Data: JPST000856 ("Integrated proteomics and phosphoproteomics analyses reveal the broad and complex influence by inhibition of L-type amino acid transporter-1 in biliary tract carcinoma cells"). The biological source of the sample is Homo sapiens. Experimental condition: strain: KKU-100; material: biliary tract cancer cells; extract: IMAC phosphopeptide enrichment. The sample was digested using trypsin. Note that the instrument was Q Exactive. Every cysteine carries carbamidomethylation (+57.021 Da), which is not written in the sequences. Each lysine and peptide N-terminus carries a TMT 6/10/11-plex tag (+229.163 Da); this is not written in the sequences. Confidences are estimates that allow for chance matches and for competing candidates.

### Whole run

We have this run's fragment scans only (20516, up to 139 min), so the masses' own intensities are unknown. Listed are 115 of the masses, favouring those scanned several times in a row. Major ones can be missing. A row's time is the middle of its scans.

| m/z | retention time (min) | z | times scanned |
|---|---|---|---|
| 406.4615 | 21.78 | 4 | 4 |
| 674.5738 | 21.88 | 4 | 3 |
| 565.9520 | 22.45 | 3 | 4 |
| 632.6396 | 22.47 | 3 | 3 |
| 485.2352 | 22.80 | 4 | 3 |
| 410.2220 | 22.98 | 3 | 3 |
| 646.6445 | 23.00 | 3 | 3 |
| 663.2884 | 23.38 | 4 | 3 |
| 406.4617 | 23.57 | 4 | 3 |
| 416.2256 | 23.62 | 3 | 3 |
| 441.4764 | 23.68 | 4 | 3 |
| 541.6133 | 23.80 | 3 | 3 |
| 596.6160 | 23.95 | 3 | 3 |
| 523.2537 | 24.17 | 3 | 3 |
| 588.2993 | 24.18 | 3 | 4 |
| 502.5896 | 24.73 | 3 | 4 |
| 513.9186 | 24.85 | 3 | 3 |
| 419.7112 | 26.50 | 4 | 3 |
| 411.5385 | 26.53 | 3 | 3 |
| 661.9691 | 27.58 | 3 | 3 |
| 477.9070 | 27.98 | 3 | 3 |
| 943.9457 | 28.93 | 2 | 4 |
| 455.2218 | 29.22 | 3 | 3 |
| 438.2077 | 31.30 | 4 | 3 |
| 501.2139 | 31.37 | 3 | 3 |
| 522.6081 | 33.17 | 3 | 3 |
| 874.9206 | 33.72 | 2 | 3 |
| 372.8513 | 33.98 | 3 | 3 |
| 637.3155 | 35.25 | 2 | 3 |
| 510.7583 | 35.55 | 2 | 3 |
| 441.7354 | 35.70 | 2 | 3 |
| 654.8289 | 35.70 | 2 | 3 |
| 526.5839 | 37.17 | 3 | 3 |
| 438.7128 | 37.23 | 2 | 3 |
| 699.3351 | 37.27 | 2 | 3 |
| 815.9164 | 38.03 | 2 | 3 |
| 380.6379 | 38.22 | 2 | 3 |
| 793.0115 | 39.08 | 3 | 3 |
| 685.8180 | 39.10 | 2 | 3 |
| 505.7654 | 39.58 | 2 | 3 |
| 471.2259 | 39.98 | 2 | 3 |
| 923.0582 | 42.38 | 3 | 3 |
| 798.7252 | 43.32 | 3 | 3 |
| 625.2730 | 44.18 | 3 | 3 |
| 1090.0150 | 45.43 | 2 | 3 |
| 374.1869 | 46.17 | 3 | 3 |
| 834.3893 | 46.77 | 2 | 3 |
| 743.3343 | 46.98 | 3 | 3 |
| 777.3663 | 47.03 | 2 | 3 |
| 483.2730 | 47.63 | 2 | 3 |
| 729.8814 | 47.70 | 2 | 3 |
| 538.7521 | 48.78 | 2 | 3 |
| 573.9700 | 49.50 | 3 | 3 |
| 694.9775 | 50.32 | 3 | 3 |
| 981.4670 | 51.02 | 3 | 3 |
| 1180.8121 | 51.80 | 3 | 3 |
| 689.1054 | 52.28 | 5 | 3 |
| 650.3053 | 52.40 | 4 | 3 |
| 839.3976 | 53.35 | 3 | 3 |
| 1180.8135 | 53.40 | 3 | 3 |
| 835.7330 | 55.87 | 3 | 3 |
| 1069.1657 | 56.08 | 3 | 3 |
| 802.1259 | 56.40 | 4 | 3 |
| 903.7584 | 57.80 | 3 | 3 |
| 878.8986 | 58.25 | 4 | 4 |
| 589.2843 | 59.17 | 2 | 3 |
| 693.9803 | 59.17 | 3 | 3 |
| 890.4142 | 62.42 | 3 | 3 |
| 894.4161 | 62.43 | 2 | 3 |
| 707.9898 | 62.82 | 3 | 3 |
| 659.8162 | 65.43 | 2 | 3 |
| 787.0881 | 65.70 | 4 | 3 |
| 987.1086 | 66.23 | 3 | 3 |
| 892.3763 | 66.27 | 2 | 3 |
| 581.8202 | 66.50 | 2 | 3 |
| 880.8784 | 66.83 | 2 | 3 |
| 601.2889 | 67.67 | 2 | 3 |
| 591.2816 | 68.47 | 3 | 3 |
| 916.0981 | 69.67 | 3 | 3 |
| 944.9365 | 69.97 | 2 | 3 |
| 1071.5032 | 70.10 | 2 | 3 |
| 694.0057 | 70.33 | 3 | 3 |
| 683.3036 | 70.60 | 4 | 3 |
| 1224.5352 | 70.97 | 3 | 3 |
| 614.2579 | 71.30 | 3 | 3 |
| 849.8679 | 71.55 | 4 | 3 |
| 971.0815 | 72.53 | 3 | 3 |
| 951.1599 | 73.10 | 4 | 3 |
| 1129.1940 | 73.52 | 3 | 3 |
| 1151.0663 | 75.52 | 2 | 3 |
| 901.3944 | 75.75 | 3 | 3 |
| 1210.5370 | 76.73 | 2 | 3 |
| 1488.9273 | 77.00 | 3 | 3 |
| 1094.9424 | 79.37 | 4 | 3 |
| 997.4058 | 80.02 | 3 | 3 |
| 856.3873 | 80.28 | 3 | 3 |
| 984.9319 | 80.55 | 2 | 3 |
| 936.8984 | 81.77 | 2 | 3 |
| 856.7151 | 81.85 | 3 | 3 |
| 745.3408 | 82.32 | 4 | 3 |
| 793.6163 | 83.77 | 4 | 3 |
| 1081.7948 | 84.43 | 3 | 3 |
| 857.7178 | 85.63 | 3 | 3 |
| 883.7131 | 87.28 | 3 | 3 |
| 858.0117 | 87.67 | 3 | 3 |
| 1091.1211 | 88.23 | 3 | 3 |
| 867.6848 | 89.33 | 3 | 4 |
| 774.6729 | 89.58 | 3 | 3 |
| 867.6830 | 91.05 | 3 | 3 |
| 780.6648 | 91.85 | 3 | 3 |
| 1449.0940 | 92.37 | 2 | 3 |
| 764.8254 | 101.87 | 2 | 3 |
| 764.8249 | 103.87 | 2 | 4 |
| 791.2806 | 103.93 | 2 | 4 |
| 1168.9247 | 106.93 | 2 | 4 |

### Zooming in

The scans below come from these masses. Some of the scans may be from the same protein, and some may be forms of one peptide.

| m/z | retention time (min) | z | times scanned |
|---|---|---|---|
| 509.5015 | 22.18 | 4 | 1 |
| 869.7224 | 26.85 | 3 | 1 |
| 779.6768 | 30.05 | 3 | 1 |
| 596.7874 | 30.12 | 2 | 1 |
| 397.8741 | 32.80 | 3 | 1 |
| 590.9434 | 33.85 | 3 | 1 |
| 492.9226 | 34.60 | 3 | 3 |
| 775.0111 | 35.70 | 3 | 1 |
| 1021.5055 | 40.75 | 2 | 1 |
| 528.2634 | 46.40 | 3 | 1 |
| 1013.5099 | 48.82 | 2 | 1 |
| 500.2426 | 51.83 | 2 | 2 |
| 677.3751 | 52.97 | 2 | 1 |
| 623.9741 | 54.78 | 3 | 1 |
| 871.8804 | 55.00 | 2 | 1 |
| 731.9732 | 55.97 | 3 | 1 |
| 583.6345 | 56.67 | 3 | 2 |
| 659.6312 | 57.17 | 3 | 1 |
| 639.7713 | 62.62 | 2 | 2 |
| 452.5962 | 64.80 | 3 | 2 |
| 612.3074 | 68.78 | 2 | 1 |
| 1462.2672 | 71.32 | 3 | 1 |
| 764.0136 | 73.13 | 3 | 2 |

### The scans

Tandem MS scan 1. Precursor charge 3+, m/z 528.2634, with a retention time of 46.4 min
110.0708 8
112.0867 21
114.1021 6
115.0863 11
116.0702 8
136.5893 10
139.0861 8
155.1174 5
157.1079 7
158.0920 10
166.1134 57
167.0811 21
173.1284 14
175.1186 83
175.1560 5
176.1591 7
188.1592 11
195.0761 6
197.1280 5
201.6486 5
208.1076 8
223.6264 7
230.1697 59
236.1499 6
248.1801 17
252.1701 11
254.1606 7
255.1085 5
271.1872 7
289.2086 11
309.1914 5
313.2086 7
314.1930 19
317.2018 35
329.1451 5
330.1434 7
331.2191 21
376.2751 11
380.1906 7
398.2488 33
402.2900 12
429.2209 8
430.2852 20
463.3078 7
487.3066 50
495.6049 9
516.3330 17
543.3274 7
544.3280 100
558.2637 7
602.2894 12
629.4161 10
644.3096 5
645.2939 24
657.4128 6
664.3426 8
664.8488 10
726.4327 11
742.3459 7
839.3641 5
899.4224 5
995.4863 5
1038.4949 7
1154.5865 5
Peptide: SLGGIS(ph)PSEDRR (near certain, 99%)
Source protein: Unconventional myosin-IXa (MYO9A, B2RTY4)
Labelled peaks: 112.0867 imm(R-NH3) | 157.1079 y1-H2O | 158.0920 y1-NH3 | 166.1134 y2++ | 175.1186 y1 | 223.6264 y3++ | 230.1697 whole tag | 289.2086 a1 | 313.2086 y2-H2O | 314.1930 y2-NH3 | 317.2018 b1 | 331.2191 y2 | 380.1906 y6++ | 402.2900 a2 | 429.2209 y3-NH3 | 430.2852 b2 | 487.3066 b3 | 495.6049 parent-H3PO4+++ | 516.3330 a4 | 544.3280 b4 | 558.2637 y4-NH3 | 629.4161 a5 | 644.3096 y5-H2O | 645.2939 y5-NH3 | 657.4128 b5 | 726.4327 b6-H3PO4 | 742.3459 y6-NH3 | 1154.5865 b10-H3PO4

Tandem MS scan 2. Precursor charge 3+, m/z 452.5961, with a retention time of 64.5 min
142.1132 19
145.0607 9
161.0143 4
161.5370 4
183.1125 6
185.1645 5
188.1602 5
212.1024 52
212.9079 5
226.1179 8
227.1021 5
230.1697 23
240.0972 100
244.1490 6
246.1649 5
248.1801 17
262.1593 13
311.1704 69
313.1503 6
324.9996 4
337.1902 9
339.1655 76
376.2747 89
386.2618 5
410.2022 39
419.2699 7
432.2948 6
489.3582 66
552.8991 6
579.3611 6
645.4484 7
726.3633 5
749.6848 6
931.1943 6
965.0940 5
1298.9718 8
Peptide: none found

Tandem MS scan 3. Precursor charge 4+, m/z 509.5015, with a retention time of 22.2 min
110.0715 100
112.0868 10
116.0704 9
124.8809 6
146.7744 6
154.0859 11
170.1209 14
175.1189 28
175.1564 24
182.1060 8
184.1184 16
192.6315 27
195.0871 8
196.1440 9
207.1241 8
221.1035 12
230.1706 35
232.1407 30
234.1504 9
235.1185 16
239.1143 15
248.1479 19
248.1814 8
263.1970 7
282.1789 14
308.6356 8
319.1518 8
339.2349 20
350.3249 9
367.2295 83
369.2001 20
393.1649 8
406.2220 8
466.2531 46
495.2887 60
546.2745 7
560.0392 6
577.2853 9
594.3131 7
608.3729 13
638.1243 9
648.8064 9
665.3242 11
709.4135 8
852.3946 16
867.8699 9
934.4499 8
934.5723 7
Peptide: HQITHT(ph)REEQPHGR (very likely, 90%) or HQIT(ph)HTREEQPHGR (long shot, 10%)
Source protein: Zinc finger protein 8 (ZNF8, P17098)
Labelled peaks for the leading candidate: 110.0715 imm(H) | 112.0868 imm(R-NH3) | 175.1189 y1 | 184.1184 b1++ | 195.0871 HG internal | 207.1241 PH-CO internal | 221.1035 TH-H2O internal | 230.1706 whole tag | 232.1407 y2 | 235.1185 PH internal | 239.1143 TH internal | 248.1479 b2++ | 339.2349 a1 | 367.2295 b1 | 369.2001 y3 | 466.2531 y4 | 495.2887 b2 | 546.2745 y9-H3PO4++ | 577.2853 y5-NH3 | 594.3131 y5 | 608.3729 b3 | 665.3242 y11-H3PO4++ | 709.4135 b4 | 852.3946 y7

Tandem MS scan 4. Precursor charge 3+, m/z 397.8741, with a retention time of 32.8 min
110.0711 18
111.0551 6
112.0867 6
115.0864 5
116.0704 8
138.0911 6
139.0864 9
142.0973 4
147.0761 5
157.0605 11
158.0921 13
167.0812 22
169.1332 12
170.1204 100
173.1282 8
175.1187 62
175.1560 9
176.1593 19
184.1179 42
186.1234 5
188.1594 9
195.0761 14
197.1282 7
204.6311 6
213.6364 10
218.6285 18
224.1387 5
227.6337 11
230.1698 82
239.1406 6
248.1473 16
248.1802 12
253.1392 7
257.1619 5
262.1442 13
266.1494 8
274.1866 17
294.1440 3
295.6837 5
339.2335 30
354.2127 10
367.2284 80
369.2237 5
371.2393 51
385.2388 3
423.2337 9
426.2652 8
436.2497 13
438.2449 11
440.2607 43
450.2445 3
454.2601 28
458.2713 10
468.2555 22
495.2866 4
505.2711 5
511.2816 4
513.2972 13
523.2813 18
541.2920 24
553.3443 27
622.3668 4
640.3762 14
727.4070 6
Peptide: HSSIS(ph)PVR (very likely, 95%)
Source protein: Cyclin-dependent kinase 12 (CDK12, Q9NYV4)
Labelled peaks: 110.0711 imm(H) | 112.0867 imm(R-NH3) | 158.0921 y1-NH3 | 169.1332 PV-CO internal | 175.1187 y1 | 184.1179 b1++ | 186.1234 y3++ | 197.1282 PV internal | 218.6285 b2-H2O++ | 227.6337 b2++ | 230.1698 whole tag | 257.1619 y2-NH3 | 262.1442 b3-H2O++ | 274.1866 y2 | 339.2335 a1 | 354.2127 y3-NH3 | 367.2284 b1 | 371.2393 y3 | 426.2652 a2 | 436.2497 b2-H2O | 440.2607 y4-H3PO4 | 454.2601 b2 | 513.2972 a3 | 523.2813 b3-H2O | 541.2920 b3 | 553.3443 y5-H3PO4 | 640.3762 y6-H3PO4 | 727.4070 y7-H3PO4

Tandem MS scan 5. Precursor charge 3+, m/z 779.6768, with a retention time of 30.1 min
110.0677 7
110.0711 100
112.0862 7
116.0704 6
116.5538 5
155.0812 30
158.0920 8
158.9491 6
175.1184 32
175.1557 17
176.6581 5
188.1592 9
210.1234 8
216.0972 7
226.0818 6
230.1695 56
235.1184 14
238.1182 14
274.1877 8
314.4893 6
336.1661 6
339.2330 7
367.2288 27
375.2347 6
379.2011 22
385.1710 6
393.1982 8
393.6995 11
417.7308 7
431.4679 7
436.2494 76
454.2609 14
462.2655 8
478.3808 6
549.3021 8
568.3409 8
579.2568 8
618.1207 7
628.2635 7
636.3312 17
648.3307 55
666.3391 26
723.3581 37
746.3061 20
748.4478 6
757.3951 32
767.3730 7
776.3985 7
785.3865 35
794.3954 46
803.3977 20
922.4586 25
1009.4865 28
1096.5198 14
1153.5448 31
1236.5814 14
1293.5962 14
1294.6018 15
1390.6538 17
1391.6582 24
Peptide: HS(ph)PDHPGM(ox)GSSQASSSSSLR (near certain, 98%)
Source protein: Mediator of RNA polymerase II transcription subunit 19 (MED19, A0JLT2)
Labelled peaks: 110.0711 imm(H) | 112.0862 imm(R-NH3) | 155.0812 PG internal | 158.0920 y1-NH3 | 175.1184 y1 | 216.0972 SQ internal | 230.1695 whole tag | 235.1184 HP internal | 339.2330 a1 | 367.2288 b1 | 375.2347 y3 | 393.1982 b5-H3PO4++ | 436.2494 b2-H3PO4 | 462.2655 y4 | 549.3021 y5 | 636.3312 y6 | 648.3307 b4-H3PO4 | 723.3581 y7 | 746.3061 b4 | 785.3865 b5-H3PO4 | 794.3954 y8 | 922.4586 y9 | 1009.4865 y10 | 1096.5198 y11 | 1153.5448 y12 | 1236.5814 y13-CH4SO | 1293.5962 y14-CH4SO | 1294.6018 y14-CH4SO isotope | 1390.6538 y15-CH4SO | 1391.6582 y15-CH4SO isotope

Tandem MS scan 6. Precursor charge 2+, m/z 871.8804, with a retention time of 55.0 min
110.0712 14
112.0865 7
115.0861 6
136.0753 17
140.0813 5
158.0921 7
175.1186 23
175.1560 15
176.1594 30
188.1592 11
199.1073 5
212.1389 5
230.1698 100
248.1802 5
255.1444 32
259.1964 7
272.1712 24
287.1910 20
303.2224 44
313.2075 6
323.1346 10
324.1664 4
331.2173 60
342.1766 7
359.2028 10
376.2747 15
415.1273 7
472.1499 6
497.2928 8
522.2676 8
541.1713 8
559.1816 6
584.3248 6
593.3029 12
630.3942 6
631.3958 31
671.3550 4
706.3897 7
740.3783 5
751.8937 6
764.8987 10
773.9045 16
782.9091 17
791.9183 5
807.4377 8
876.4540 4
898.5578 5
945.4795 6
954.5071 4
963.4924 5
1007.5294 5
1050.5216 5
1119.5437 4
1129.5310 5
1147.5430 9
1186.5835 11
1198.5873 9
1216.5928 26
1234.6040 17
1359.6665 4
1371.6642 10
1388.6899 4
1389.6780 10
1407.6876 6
Peptide: T(ph)PSSSS(ph)TLAYSPR (toss-up, 50%) or TPS(ph)SSS(ph)TLAYSPR (long shot, 35%)
Source protein: E3 ubiquitin-protein ligase TRAF7 (TRAF7, Q6Q0C0)
Labelled peaks for the leading candidate: 112.0865 imm(R-NH3) | 136.0753 imm(Y) | 158.0921 y1-NH3 | 175.1186 y1 | 230.1698 whole tag | 255.1444 y2-NH3 | 272.1712 y2 | 342.1766 y3-NH3 | 359.2028 y3 | 497.2928 b3-H3PO4 | 522.2676 y4 | 584.3248 b4-H3PO4 | 593.3029 y5 | 671.3550 b5-H3PO4 | 706.3897 y6 | 807.4377 y7 | 876.4540 y8-H3PO4 | 963.4924 y9-H3PO4 | 1050.5216 y10-H3PO4 | 1234.6040 y12-H3PO4

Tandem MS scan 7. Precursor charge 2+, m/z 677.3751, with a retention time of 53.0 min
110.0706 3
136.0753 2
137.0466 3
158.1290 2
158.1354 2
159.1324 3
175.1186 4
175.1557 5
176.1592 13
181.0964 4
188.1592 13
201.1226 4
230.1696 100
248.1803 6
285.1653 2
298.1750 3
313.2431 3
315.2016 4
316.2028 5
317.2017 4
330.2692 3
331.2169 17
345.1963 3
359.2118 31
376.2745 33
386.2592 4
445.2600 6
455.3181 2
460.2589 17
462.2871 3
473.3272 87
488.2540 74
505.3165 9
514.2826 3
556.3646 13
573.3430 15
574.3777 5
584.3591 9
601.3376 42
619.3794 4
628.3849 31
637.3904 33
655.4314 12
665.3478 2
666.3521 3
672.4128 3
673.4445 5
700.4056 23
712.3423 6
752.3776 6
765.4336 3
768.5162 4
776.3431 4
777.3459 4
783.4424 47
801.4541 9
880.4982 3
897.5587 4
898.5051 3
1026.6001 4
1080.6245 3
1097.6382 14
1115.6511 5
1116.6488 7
Peptide: EEIVT(ph)PK (near certain, 99%)
Source protein: Cyclin-dependent kinase 12 (CDK12, Q9NYV4)
Labelled peaks: 230.1696 whole tag | 331.2169 a1 | 359.2118 b1 | 376.2745 y1 | 455.3181 y2-H2O | 460.2589 a2 | 473.3272 y2 | 488.2540 b2 | 556.3646 y3-H3PO4 | 573.3430 a3 | 601.3376 b3 | 628.3849 parent-H3PO4++ | 655.4314 y4-H3PO4 | 672.4128 a4 | 700.4056 b4 | 768.5162 y5-H3PO4 | 783.4424 b5-H3PO4 | 880.4982 b6-H3PO4 | 897.5587 y6-H3PO4

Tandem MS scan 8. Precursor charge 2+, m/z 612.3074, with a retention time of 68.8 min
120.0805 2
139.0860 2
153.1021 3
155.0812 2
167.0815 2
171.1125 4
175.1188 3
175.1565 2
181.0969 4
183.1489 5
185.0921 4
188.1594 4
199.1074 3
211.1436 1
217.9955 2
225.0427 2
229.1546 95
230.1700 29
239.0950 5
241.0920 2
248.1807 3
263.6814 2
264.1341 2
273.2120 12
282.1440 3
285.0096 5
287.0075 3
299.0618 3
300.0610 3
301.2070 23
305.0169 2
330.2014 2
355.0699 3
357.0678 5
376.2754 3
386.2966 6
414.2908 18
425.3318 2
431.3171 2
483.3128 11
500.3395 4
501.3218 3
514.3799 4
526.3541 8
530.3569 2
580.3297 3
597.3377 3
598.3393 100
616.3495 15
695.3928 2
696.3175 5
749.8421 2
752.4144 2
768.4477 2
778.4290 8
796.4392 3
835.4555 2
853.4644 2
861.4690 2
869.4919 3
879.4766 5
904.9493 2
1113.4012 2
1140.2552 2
Peptide: ALSDPT(ph)TPL (toss-up, 50%) or ALSDPTT(ph)PL (toss-up, 40%) or ALS(ph)DPTTPL (long shot, 5%)
Source protein: Rho guanine nucleotide exchange factor 40 (ARHGEF40, Q8TER5)
Labelled peaks for the leading candidate: 171.1125 TP-CO internal | 181.0969 TP-H2O internal | 199.1074 TP internal | 211.1436 y2-H2O | 229.1546 y2 | 230.1700 whole tag | 273.2120 a1 | 301.2070 b1 | 330.2014 y3 | 386.2966 a2 | 414.2908 b2 | 483.3128 b3-H2O | 501.3218 b3 | 598.3393 b4-H2O | 616.3495 b4 | 695.3928 b5-H2O | 796.4392 b6-H3PO4

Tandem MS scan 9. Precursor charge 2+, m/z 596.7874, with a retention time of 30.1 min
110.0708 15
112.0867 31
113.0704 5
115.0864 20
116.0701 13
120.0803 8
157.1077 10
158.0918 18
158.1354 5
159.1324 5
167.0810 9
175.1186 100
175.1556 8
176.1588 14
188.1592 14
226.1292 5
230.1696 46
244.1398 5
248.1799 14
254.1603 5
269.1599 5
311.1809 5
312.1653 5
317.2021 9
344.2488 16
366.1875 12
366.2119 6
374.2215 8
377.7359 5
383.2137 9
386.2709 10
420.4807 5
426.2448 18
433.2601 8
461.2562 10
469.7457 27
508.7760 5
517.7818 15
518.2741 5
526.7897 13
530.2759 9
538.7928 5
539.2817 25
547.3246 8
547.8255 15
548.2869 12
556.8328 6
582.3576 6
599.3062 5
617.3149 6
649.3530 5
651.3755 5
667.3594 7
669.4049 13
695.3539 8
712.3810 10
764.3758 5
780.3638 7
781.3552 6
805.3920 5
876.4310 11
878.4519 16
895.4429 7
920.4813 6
Peptide: SGSSFS(ph)RR (very likely, 95%)
Source protein: Phosphatidylinositol 4-phosphate 5-kinase type-1 alpha (PIP5K1A, Q99755)
Labelled peaks: 112.0867 imm(R-NH3) | 120.0803 imm(F) | 157.1077 y1-H2O | 158.0918 y1-NH3 | 175.1186 y1 | 230.1696 whole tag | 317.2021 b1 | 374.2215 b2 | 433.2601 a3 | 461.2562 b3 | 530.2759 b4-H2O | 548.2869 b4 | 667.3594 a5 | 695.3539 b5 | 764.3758 b6-H3PO4 | 920.4813 b7-H3PO4

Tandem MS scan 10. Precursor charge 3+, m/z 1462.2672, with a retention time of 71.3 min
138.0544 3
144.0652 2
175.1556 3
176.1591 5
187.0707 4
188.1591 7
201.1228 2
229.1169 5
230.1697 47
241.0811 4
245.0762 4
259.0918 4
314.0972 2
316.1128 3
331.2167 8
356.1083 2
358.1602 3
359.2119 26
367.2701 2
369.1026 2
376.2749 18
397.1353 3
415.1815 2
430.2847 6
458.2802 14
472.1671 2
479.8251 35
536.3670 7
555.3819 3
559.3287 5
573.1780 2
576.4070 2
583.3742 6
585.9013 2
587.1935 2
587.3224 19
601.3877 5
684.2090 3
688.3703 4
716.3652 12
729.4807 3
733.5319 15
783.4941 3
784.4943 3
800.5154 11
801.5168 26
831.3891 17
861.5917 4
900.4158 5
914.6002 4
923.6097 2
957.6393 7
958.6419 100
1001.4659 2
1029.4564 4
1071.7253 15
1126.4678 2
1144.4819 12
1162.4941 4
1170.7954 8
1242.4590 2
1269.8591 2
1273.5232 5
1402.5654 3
Peptide: no confident match

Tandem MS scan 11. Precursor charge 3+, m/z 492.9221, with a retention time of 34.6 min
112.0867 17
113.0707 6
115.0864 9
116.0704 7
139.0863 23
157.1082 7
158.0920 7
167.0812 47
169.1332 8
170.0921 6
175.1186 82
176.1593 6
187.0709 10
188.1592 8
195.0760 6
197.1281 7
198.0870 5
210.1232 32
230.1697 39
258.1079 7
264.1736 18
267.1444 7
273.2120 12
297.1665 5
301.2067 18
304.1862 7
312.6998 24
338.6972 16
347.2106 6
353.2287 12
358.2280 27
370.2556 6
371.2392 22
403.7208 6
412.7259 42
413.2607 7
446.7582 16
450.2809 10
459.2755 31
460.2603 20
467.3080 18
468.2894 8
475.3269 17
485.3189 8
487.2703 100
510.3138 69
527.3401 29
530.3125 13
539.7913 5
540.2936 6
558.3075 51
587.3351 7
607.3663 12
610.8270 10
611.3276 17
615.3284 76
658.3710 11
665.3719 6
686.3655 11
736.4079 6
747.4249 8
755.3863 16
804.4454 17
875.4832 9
Peptide: AGEAGAS(ph)PPVRR (near certain, 99%)
Source protein: Beta-2-syntrophin (SNTB2, Q13425)
Labelled peaks: 112.0867 imm(R-NH3) | 157.1082 y1-H2O | 158.0920 y1-NH3 | 169.1332 PV-CO internal | 175.1186 y1 | 187.0709 GE internal | 197.1281 PV internal | 230.1697 whole tag | 258.1079 GEA internal | 264.1736 y4++ | 273.2120 a1 | 301.2067 b1 | 304.1862 y5-NH3++ | 312.6998 y5++ | 347.2106 y6-H3PO4++ | 353.2287 PVR internal | 358.2280 b2 | 413.2607 y3-NH3 | 446.7582 y9-H3PO4++ | 450.2809 PPVR internal | 459.2755 a3 | 460.2603 parent-H3PO4+++ | 487.2703 b3 | 510.3138 y4-NH3 | 527.3401 y4 | 530.3125 a4 | 539.7913 y11-H3PO4++ | 540.2936 b4-H2O | 558.3075 b4 | 587.3351 a5 | 607.3663 y5-NH3 | 615.3284 b5 | 658.3710 a6 | 686.3655 b6 | 755.3863 b7-H3PO4

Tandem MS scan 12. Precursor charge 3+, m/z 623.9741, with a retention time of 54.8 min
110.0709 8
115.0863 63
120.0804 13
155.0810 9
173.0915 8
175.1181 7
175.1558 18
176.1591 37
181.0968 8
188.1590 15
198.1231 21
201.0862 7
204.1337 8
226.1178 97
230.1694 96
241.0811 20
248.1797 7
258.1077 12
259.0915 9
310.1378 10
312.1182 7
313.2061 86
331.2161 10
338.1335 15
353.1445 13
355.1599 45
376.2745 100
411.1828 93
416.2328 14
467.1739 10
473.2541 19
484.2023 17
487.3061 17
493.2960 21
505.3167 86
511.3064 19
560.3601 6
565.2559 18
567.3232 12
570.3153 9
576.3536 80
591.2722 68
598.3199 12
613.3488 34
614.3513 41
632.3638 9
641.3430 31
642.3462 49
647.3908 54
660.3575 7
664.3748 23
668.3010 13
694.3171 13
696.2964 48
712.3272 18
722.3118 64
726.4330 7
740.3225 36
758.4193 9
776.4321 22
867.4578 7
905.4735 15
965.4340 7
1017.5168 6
Peptide: T(ph)PTMPQEEAAEK (near certain, 99%)
Source protein: a variant or close relative of Cyclin-dependent kinase 12 (CDK12, Q9NYV4)
Labelled peaks: 173.0915 EA-CO internal | 198.1231 PQ-CO internal | 201.0862 EA internal | 226.1178 PQ internal | 230.1694 whole tag | 241.0811 EE-H2O internal | 258.1077 QE internal | 259.0915 EE internal | 355.1599 PQE internal | 376.2745 y1 | 411.1828 b1 | 484.2023 PQEE internal | 487.3061 y2-H2O | 505.3167 y2 | 511.3064 b3-H3PO4 | 576.3536 y3 | 591.2722 b3-H2O | 642.3462 b4-H3PO4 | 647.3908 y4 | 712.3272 a4 | 722.3118 b4-H2O | 740.3225 b4 | 758.4193 y5-H2O | 776.4321 y5 | 867.4578 b6-H3PO4 | 905.4735 y6 | 965.4340 b6

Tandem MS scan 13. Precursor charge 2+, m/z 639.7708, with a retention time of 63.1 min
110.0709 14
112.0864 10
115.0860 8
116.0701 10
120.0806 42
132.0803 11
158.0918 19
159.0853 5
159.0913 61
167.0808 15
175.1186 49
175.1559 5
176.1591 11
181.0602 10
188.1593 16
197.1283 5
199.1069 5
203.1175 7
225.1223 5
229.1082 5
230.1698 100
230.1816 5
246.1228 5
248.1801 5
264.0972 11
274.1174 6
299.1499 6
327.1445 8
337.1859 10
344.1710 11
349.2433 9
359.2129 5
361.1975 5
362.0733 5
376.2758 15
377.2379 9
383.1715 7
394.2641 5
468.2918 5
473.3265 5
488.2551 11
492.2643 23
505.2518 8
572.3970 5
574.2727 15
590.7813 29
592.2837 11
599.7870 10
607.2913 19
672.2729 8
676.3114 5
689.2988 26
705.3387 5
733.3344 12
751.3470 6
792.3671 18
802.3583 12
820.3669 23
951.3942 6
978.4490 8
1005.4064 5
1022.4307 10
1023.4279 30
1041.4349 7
Peptide: FDDS(ph)GSWR (very likely, 90%) or FDDSGS(ph)WR (long shot, 5%)
Source protein: Dystonin (DST, Q03001)
Labelled peaks for the leading candidate: 112.0864 imm(R-NH3) | 120.0806 imm(F) | 158.0918 y1-NH3 | 159.0913 imm(W) | 175.1186 y1 | 230.1698 whole tag | 246.1228 SW-CO internal | 274.1174 SW internal | 344.1710 y2-NH3 | 349.2433 a1 | 361.1975 y2 | 377.2379 b1 | 492.2643 b2 | 505.2518 y4 | 574.2727 y5-H3PO4 | 590.7813 parent-H3PO4++ | 607.2913 b3 | 676.3114 b4-H3PO4 | 689.2988 y6-H3PO4 | 733.3344 b5-H3PO4 | 820.3669 b6-H3PO4

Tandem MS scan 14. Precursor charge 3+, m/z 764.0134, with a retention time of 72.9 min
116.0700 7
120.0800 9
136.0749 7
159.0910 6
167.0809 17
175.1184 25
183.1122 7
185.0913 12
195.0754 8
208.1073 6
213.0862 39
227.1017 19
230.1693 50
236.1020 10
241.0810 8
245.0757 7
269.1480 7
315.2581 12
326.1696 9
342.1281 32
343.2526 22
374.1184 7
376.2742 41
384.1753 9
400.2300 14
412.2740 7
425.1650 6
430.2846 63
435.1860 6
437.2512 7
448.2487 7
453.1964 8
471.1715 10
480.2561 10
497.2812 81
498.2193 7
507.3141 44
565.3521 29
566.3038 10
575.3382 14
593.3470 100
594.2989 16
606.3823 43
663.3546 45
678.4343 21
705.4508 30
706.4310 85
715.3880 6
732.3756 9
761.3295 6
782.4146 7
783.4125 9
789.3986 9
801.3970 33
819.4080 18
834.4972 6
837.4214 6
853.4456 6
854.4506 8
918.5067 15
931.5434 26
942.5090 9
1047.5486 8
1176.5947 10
Peptide: ISYIPDEEVSS(ph)PS(ph)PPQR (likely, 80%) or ISYIPDEEVS(ph)SPS(ph)PPQR (long shot, 20%)
Source protein: Insulin-like growth factor 2 mRNA-binding protein 2 (IGF2BP2, Q9Y6M1)
Labelled peaks for the leading candidate: 136.0749 imm(Y) | 175.1184 y1 | 185.0913 PD-CO internal | 213.0862 PD internal | 230.1693 whole tag | 245.0757 DE internal | 315.2581 a1 | 326.1696 IPD internal | 342.1281 PDE internal | 343.2526 b1 | 374.1184 DEE internal | 400.2300 y3 | 412.2740 b2-H2O | 430.2846 b2 | 471.1715 PDEE internal | 480.2561 y4-NH3 | 497.2812 y4 | 565.3521 a3 | 566.3038 y5-H3PO4 | 575.3382 b3-H2O | 593.3470 b3 | 663.3546 y6-H3PO4 | 678.4343 a4 | 706.4310 b4 | 761.3295 y6 | 918.5067 b6 | 1047.5486 b7 | 1176.5947 b8

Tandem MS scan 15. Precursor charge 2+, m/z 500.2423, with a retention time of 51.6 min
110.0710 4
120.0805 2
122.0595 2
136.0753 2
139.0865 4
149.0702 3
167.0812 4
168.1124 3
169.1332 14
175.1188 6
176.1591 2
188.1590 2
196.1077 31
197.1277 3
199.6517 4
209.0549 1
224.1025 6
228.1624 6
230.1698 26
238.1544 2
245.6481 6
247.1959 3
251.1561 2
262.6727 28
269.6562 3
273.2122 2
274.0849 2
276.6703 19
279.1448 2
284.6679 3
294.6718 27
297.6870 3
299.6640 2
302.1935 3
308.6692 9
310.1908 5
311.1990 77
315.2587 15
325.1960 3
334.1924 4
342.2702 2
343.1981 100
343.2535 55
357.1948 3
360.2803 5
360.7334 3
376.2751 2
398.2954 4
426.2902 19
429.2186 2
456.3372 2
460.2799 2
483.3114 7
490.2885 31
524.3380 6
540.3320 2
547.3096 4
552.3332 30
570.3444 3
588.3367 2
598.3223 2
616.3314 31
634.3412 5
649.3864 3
Peptide: LM(ox)GS(ph)PVA (near certain, 98%)
Source protein: Serine/Arginine-related protein 53 (RSRC1, Q96IZ7)
Labelled peaks: 230.1698 whole tag | 315.2587 a1 | 343.2535 b1 | 426.2902 b2-CH4SO | 483.3114 b3-CH4SO | 490.2885 b2 | 547.3096 b3 | 616.3314 b4-H3PO4

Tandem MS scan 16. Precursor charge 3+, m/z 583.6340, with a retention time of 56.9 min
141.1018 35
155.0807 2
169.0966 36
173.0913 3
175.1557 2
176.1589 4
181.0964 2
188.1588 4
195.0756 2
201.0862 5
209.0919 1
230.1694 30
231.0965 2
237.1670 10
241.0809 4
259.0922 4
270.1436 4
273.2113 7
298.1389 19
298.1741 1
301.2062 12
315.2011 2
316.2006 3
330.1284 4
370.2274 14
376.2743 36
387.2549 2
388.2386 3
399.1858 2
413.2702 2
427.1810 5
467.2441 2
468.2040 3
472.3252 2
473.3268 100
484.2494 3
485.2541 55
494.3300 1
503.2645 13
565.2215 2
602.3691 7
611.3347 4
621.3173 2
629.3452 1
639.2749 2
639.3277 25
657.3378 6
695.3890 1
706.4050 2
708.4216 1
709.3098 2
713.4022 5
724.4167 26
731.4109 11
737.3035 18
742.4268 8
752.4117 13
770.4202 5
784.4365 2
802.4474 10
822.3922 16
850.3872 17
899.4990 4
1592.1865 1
Peptide: AS(ph)DPGLPAEEPK (near certain, 99%)
Source protein: Multifunctional protein CAD (CAD, P27708)
Labelled peaks: 141.1018 PA-CO internal | 155.0807 PG internal | 169.0966 PA internal | 173.0913 AE-CO internal | 201.0862 AE internal | 230.1694 whole tag | 231.0965 EE-CO internal | 237.1670 y2++ | 241.0809 EE-H2O internal | 259.0922 EE internal | 273.2113 a1 | 298.1389 PAE internal | 301.2062 b1 | 330.1284 AEE internal | 370.2274 b2-H3PO4 | 376.2743 y1 | 427.1810 PAEE internal | 468.2040 b2 | 473.3268 y2 | 485.2541 b3-H3PO4 | 565.2215 b3-H2O | 602.3691 y3 | 639.3277 b5-H3PO4 | 709.3098 a5 | 713.4022 y4-H2O | 731.4109 y4 | 737.3035 b5 | 752.4117 b6-H3PO4 | 784.4365 y5-H2O | 802.4474 y5 | 822.3922 a6 | 850.3872 b6 | 899.4990 y6

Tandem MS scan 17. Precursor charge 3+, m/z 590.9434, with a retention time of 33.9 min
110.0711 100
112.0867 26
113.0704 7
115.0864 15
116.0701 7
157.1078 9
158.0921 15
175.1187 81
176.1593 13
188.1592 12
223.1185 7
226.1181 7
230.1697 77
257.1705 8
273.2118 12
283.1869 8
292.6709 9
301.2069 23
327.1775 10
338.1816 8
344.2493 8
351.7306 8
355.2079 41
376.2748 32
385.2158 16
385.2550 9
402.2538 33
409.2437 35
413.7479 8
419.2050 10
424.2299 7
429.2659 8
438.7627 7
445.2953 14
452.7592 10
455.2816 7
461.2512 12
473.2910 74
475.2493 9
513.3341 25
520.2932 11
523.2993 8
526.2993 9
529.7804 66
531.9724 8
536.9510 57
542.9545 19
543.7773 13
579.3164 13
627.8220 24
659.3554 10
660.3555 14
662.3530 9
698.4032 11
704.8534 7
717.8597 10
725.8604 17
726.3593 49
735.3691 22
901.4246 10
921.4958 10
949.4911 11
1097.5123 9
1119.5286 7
Peptide: no confident match

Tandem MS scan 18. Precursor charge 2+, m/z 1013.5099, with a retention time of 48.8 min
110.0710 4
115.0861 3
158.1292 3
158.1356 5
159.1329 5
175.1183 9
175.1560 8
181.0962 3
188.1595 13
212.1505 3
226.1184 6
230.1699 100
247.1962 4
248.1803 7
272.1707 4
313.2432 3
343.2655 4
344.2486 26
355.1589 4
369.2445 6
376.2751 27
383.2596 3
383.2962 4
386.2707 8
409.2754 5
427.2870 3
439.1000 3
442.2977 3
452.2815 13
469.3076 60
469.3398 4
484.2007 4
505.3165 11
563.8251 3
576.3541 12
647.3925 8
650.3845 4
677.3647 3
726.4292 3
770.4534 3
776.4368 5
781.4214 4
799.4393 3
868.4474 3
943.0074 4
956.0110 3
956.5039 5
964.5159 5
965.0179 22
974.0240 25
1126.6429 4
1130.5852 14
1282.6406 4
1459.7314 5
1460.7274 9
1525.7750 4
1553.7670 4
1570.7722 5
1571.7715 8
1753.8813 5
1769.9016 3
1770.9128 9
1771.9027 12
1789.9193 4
Relative to scan 12, the neutral mass is about 156.10 Da heavier. Shared peaks include scan 12's y1, y2, y3, y4 and y5.
Peptide: RT(ph)PTMPQEEAAEK (very likely, 95%)
Source protein: a variant or close relative of Cyclin-dependent kinase 12 (CDK12, Q9NYV4)
Labelled peaks: 230.1699 whole tag | 355.1589 PQE internal | 376.2751 y1 | 386.2707 b1 | 469.3076 b2-H3PO4 | 484.2007 PQEE internal | 505.3165 y2 | 576.3541 y3 | 647.3925 y4 | 776.4368 y5 | 964.5159 parent-H3PO4++ | 1130.5852 y8 | 1459.7314 y11

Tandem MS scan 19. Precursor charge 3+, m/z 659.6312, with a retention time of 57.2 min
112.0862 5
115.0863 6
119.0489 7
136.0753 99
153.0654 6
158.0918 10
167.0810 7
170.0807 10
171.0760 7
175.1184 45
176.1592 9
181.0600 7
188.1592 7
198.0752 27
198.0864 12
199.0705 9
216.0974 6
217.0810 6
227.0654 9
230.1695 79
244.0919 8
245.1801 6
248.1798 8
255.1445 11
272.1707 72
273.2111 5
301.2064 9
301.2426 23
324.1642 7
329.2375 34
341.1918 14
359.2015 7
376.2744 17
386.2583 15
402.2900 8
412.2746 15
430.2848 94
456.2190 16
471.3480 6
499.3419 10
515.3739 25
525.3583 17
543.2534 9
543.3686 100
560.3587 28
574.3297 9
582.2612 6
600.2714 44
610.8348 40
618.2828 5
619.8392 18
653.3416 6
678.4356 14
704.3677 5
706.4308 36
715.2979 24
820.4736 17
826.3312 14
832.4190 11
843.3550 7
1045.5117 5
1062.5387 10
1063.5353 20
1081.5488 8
Peptide: VTLYNTDQDGSDS(ph)PR (very likely, 95%)
Source protein: Forkhead box protein J3 (FOXJ3, Q9UPW0)
Labelled peaks: 112.0862 imm(R-NH3) | 136.0753 imm(Y) | 158.0918 y1-NH3 | 175.1184 y1 | 198.0864 NT-H2O internal | 199.0705 TD-H2O internal | 216.0974 NT internal | 217.0810 TD internal | 230.1695 whole tag | 244.0919 DQ internal | 255.1445 y2-NH3 | 272.1707 y2 | 301.2426 a1 | 329.2375 b1 | 341.1918 y3-H3PO4 | 402.2900 a2 | 412.2746 b2-H2O | 430.2848 b2 | 456.2190 y4-H3PO4 | 515.3739 a3 | 525.3583 b3-H2O | 543.2534 y5-H3PO4 | 543.3686 b3 | 600.2714 y6-H3PO4 | 678.4356 a4 | 706.4308 b4 | 715.2979 y7-H3PO4 | 820.4736 b5 | 843.3550 y8-H3PO4

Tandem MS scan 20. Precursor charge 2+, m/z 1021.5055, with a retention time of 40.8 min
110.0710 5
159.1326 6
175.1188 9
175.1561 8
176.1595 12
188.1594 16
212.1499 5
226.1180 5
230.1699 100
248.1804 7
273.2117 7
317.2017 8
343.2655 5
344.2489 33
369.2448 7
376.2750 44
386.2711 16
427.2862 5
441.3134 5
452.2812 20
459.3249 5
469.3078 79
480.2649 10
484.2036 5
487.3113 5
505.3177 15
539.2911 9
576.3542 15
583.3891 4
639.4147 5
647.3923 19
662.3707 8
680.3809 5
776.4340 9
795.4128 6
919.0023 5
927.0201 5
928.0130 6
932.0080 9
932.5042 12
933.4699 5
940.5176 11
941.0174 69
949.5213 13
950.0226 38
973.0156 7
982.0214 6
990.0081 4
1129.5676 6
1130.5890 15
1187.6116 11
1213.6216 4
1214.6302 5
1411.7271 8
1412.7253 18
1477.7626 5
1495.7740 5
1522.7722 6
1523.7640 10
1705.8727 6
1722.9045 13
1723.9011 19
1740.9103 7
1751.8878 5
Compared with scan 18, this peptide measures about 15.99 Da heavier. Shared peaks include scan 18's b1, y1, y2, y3, y4, y5 and y8.
Peptide: RT(ph)PTM(ox)PQEEAAEK (very likely, 90%) or RTPT(ph)M(ox)PQEEAAEK (long shot, 5%)
Source protein: a variant or close relative of Cyclin-dependent kinase 12 (CDK12, Q9NYV4)
Labelled peaks for the leading candidate: 230.1699 whole tag | 376.2750 y1 | 386.2711 b1 | 469.3078 b2-H3PO4 | 484.2036 PQEE internal | 487.3113 y2-H2O | 505.3177 y2 | 539.2911 a2 | 576.3542 y3 | 647.3923 y4 | 776.4340 y5 | 1130.5890 y8 | 1213.6216 y9-CH4SO | 1214.6302 y9-CH4SO isotope | 1411.7271 y11-CH4SO

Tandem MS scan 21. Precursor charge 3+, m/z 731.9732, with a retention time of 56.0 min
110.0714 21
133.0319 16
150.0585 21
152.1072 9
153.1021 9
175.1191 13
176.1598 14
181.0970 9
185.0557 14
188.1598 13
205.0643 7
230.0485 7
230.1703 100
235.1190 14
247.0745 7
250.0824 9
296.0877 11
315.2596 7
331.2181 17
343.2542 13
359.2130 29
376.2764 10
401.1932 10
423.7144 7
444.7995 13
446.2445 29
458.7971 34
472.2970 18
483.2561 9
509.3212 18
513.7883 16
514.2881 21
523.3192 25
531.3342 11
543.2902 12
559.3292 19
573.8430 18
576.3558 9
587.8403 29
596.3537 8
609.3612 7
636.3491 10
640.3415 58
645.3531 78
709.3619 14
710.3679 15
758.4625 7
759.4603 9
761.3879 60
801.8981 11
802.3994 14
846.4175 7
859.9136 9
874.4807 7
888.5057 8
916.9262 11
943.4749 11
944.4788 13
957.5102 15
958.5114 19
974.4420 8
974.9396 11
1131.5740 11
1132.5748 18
Peptide: ESLKEEDES(ph)DDDNM (near certain, 99%)
Source protein: Proteasome subunit alpha type-3 (PSMA3, P25788)
Labelled peaks: 150.0585 y1 | 230.1703 whole tag | 247.0745 y2-NH3 | 331.2181 a1 | 359.2130 b1 | 446.2445 b2 | 458.7971 b4++ | 523.3192 b5++ | 531.3342 a3 | 559.3292 b3 | 587.8403 b6++ | 636.3491 b7-H2O++ | 645.3531 b7++ | 801.8981 b10-H3PO4++ | 802.3994 b10-H3PO4++ isotope | 916.9262 b12-H3PO4++

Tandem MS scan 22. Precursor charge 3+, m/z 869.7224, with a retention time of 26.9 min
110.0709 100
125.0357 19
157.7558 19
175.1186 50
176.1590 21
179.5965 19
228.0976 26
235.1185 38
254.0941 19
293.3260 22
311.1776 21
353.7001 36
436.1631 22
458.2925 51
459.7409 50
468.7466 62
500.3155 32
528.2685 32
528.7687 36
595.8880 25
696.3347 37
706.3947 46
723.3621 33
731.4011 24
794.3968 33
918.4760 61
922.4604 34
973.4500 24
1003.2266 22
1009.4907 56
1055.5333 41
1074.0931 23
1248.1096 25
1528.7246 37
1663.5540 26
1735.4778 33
Compared with scan 5, this peptide measures about 270.14 Da heavier. The peaks in common include scan 5's y1, y7, y8, y9 and y10.
Peptide: NRHS(ph)PDHPGM(ox)GSSQASSSSSLR (very likely, 90%)
Source protein: Mediator of RNA polymerase II transcription subunit 19 (MED19, A0JLT2)
Labelled peaks: 110.0709 imm(H) | 175.1186 y1 | 235.1185 HP internal | 353.7001 b4-H3PO4++ | 459.7409 b6-H3PO4++ | 500.3155 b2 | 528.2685 b7-H3PO4++ | 528.7687 b7-H3PO4++ isotope | 706.3947 b4-H3PO4 | 723.3621 y7 | 794.3968 y8 | 918.4760 b6-H3PO4 | 922.4604 y9 | 1009.4907 y10 | 1055.5333 b7-H3PO4

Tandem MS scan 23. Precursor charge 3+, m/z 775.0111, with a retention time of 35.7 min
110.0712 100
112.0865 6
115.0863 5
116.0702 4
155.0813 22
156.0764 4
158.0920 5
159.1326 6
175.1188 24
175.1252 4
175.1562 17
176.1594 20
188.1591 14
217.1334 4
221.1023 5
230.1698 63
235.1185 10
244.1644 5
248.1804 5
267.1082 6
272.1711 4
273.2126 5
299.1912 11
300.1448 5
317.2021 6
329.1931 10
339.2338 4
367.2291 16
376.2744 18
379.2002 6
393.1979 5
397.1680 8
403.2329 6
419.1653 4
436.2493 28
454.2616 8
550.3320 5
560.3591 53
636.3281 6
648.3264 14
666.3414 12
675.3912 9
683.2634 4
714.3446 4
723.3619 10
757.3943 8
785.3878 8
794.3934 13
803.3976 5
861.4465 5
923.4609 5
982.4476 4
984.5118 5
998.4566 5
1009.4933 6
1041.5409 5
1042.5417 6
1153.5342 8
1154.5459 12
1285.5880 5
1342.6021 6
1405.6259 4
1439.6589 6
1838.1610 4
Peptide: HSPDHPGMGS(ph)SQASSSSSLR at M+2 (likely, 75%) or HS(ph)PDHPGMGSSQASSSSSLR at M+2 (long shot, 10%) or none of these (long shot, 15%)
Source protein: Mediator of RNA polymerase II transcription subunit 19 (MED19, A0JLT2)
Labelled peaks for the leading candidate: 110.0712 imm(H) | 112.0865 imm(R-NH3) | 158.0920 y1-NH3 | 175.1188 y1 | 230.1698 whole tag | 339.2338 a1 | 367.2291 b1 | 393.1979 b5-H2O++ | 436.2493 b2-H2O | 454.2616 b2 | 636.3281 y6 | 648.3264 b4-H2O | 666.3414 b4 | 723.3619 y7 | 785.3878 b5-H2O | 794.3934 y8 | 803.3976 b5 | 1009.4933 y10

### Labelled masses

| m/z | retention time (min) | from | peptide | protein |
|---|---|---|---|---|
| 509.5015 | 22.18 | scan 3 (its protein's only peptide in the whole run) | HQITHT(ph)REEQPHGR (site uncertain) | ZNF8 (rests on one peptide) |
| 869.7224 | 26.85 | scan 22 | NRHS(ph)PDHPGM(ox)GSSQASSSSSLR | MED19 |
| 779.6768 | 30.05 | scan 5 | HS(ph)PDHPGM(ox)GSSQASSSSSLR | MED19 |
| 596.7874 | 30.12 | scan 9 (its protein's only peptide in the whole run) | SGSSFS(ph)RR | PIP5K1A (rests on one peptide) |
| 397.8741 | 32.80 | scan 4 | HSSIS(ph)PVR | CDK12 |
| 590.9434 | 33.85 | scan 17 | no label | - |
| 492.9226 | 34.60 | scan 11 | AGEAGAS(ph)PPVRR | SNTB2 |
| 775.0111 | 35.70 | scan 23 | HSPDHPGMGS(ph)SQASSSSSLR at M+2 (site uncertain) | MED19 |
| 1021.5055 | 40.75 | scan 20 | RT(ph)PTM(ox)PQEEAAEK (site uncertain) | a variant or close relative of CDK12 |
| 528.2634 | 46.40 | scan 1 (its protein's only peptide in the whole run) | SLGGIS(ph)PSEDRR | MYO9A (rests on one peptide) |
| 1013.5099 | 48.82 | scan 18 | RT(ph)PTMPQEEAAEK | a variant or close relative of CDK12 |
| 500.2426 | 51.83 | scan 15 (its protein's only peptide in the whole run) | LM(ox)GS(ph)PVA | RSRC1 (rests on one peptide) |
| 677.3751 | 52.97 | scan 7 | EEIVT(ph)PK | CDK12 |
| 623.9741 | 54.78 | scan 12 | T(ph)PTMPQEEAAEK | a variant or close relative of CDK12 |
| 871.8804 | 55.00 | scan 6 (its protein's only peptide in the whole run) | T(ph)PSSSS(ph)TLAYSPR (site uncertain) | TRAF7 (rests on one peptide) |
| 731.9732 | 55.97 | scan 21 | ESLKEEDES(ph)DDDNM | PSMA3 |
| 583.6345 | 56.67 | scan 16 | AS(ph)DPGLPAEEPK | CAD |
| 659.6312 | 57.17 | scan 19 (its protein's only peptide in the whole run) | VTLYNTDQDGSDS(ph)PR | FOXJ3 (rests on one peptide) |
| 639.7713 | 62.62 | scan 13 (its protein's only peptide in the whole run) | FDDS(ph)GSWR (site uncertain) | DST (rests on one peptide) |
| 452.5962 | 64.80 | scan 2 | no label | - |
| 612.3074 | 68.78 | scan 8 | ALSDPT(ph)TPL (site uncertain) | ARHGEF40 |
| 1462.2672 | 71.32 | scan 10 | no label | - |
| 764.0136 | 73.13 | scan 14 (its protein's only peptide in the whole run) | ISYIPDEEVSS(ph)PS(ph)PPQR (site uncertain) | IGF2BP2 (rests on one peptide) |

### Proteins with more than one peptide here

- Scans 4, 7, 12, 18 and 20: 4 peptides of Cyclin-dependent kinase 12 (CDK12, Q9NYV4) or of its close relatives.
- Scans 5, 22 and 23: 2 peptides of Mediator of RNA polymerase II transcription subunit 19 (MED19, A0JLT2). These scans cover residues 223-244 of its 244 residues.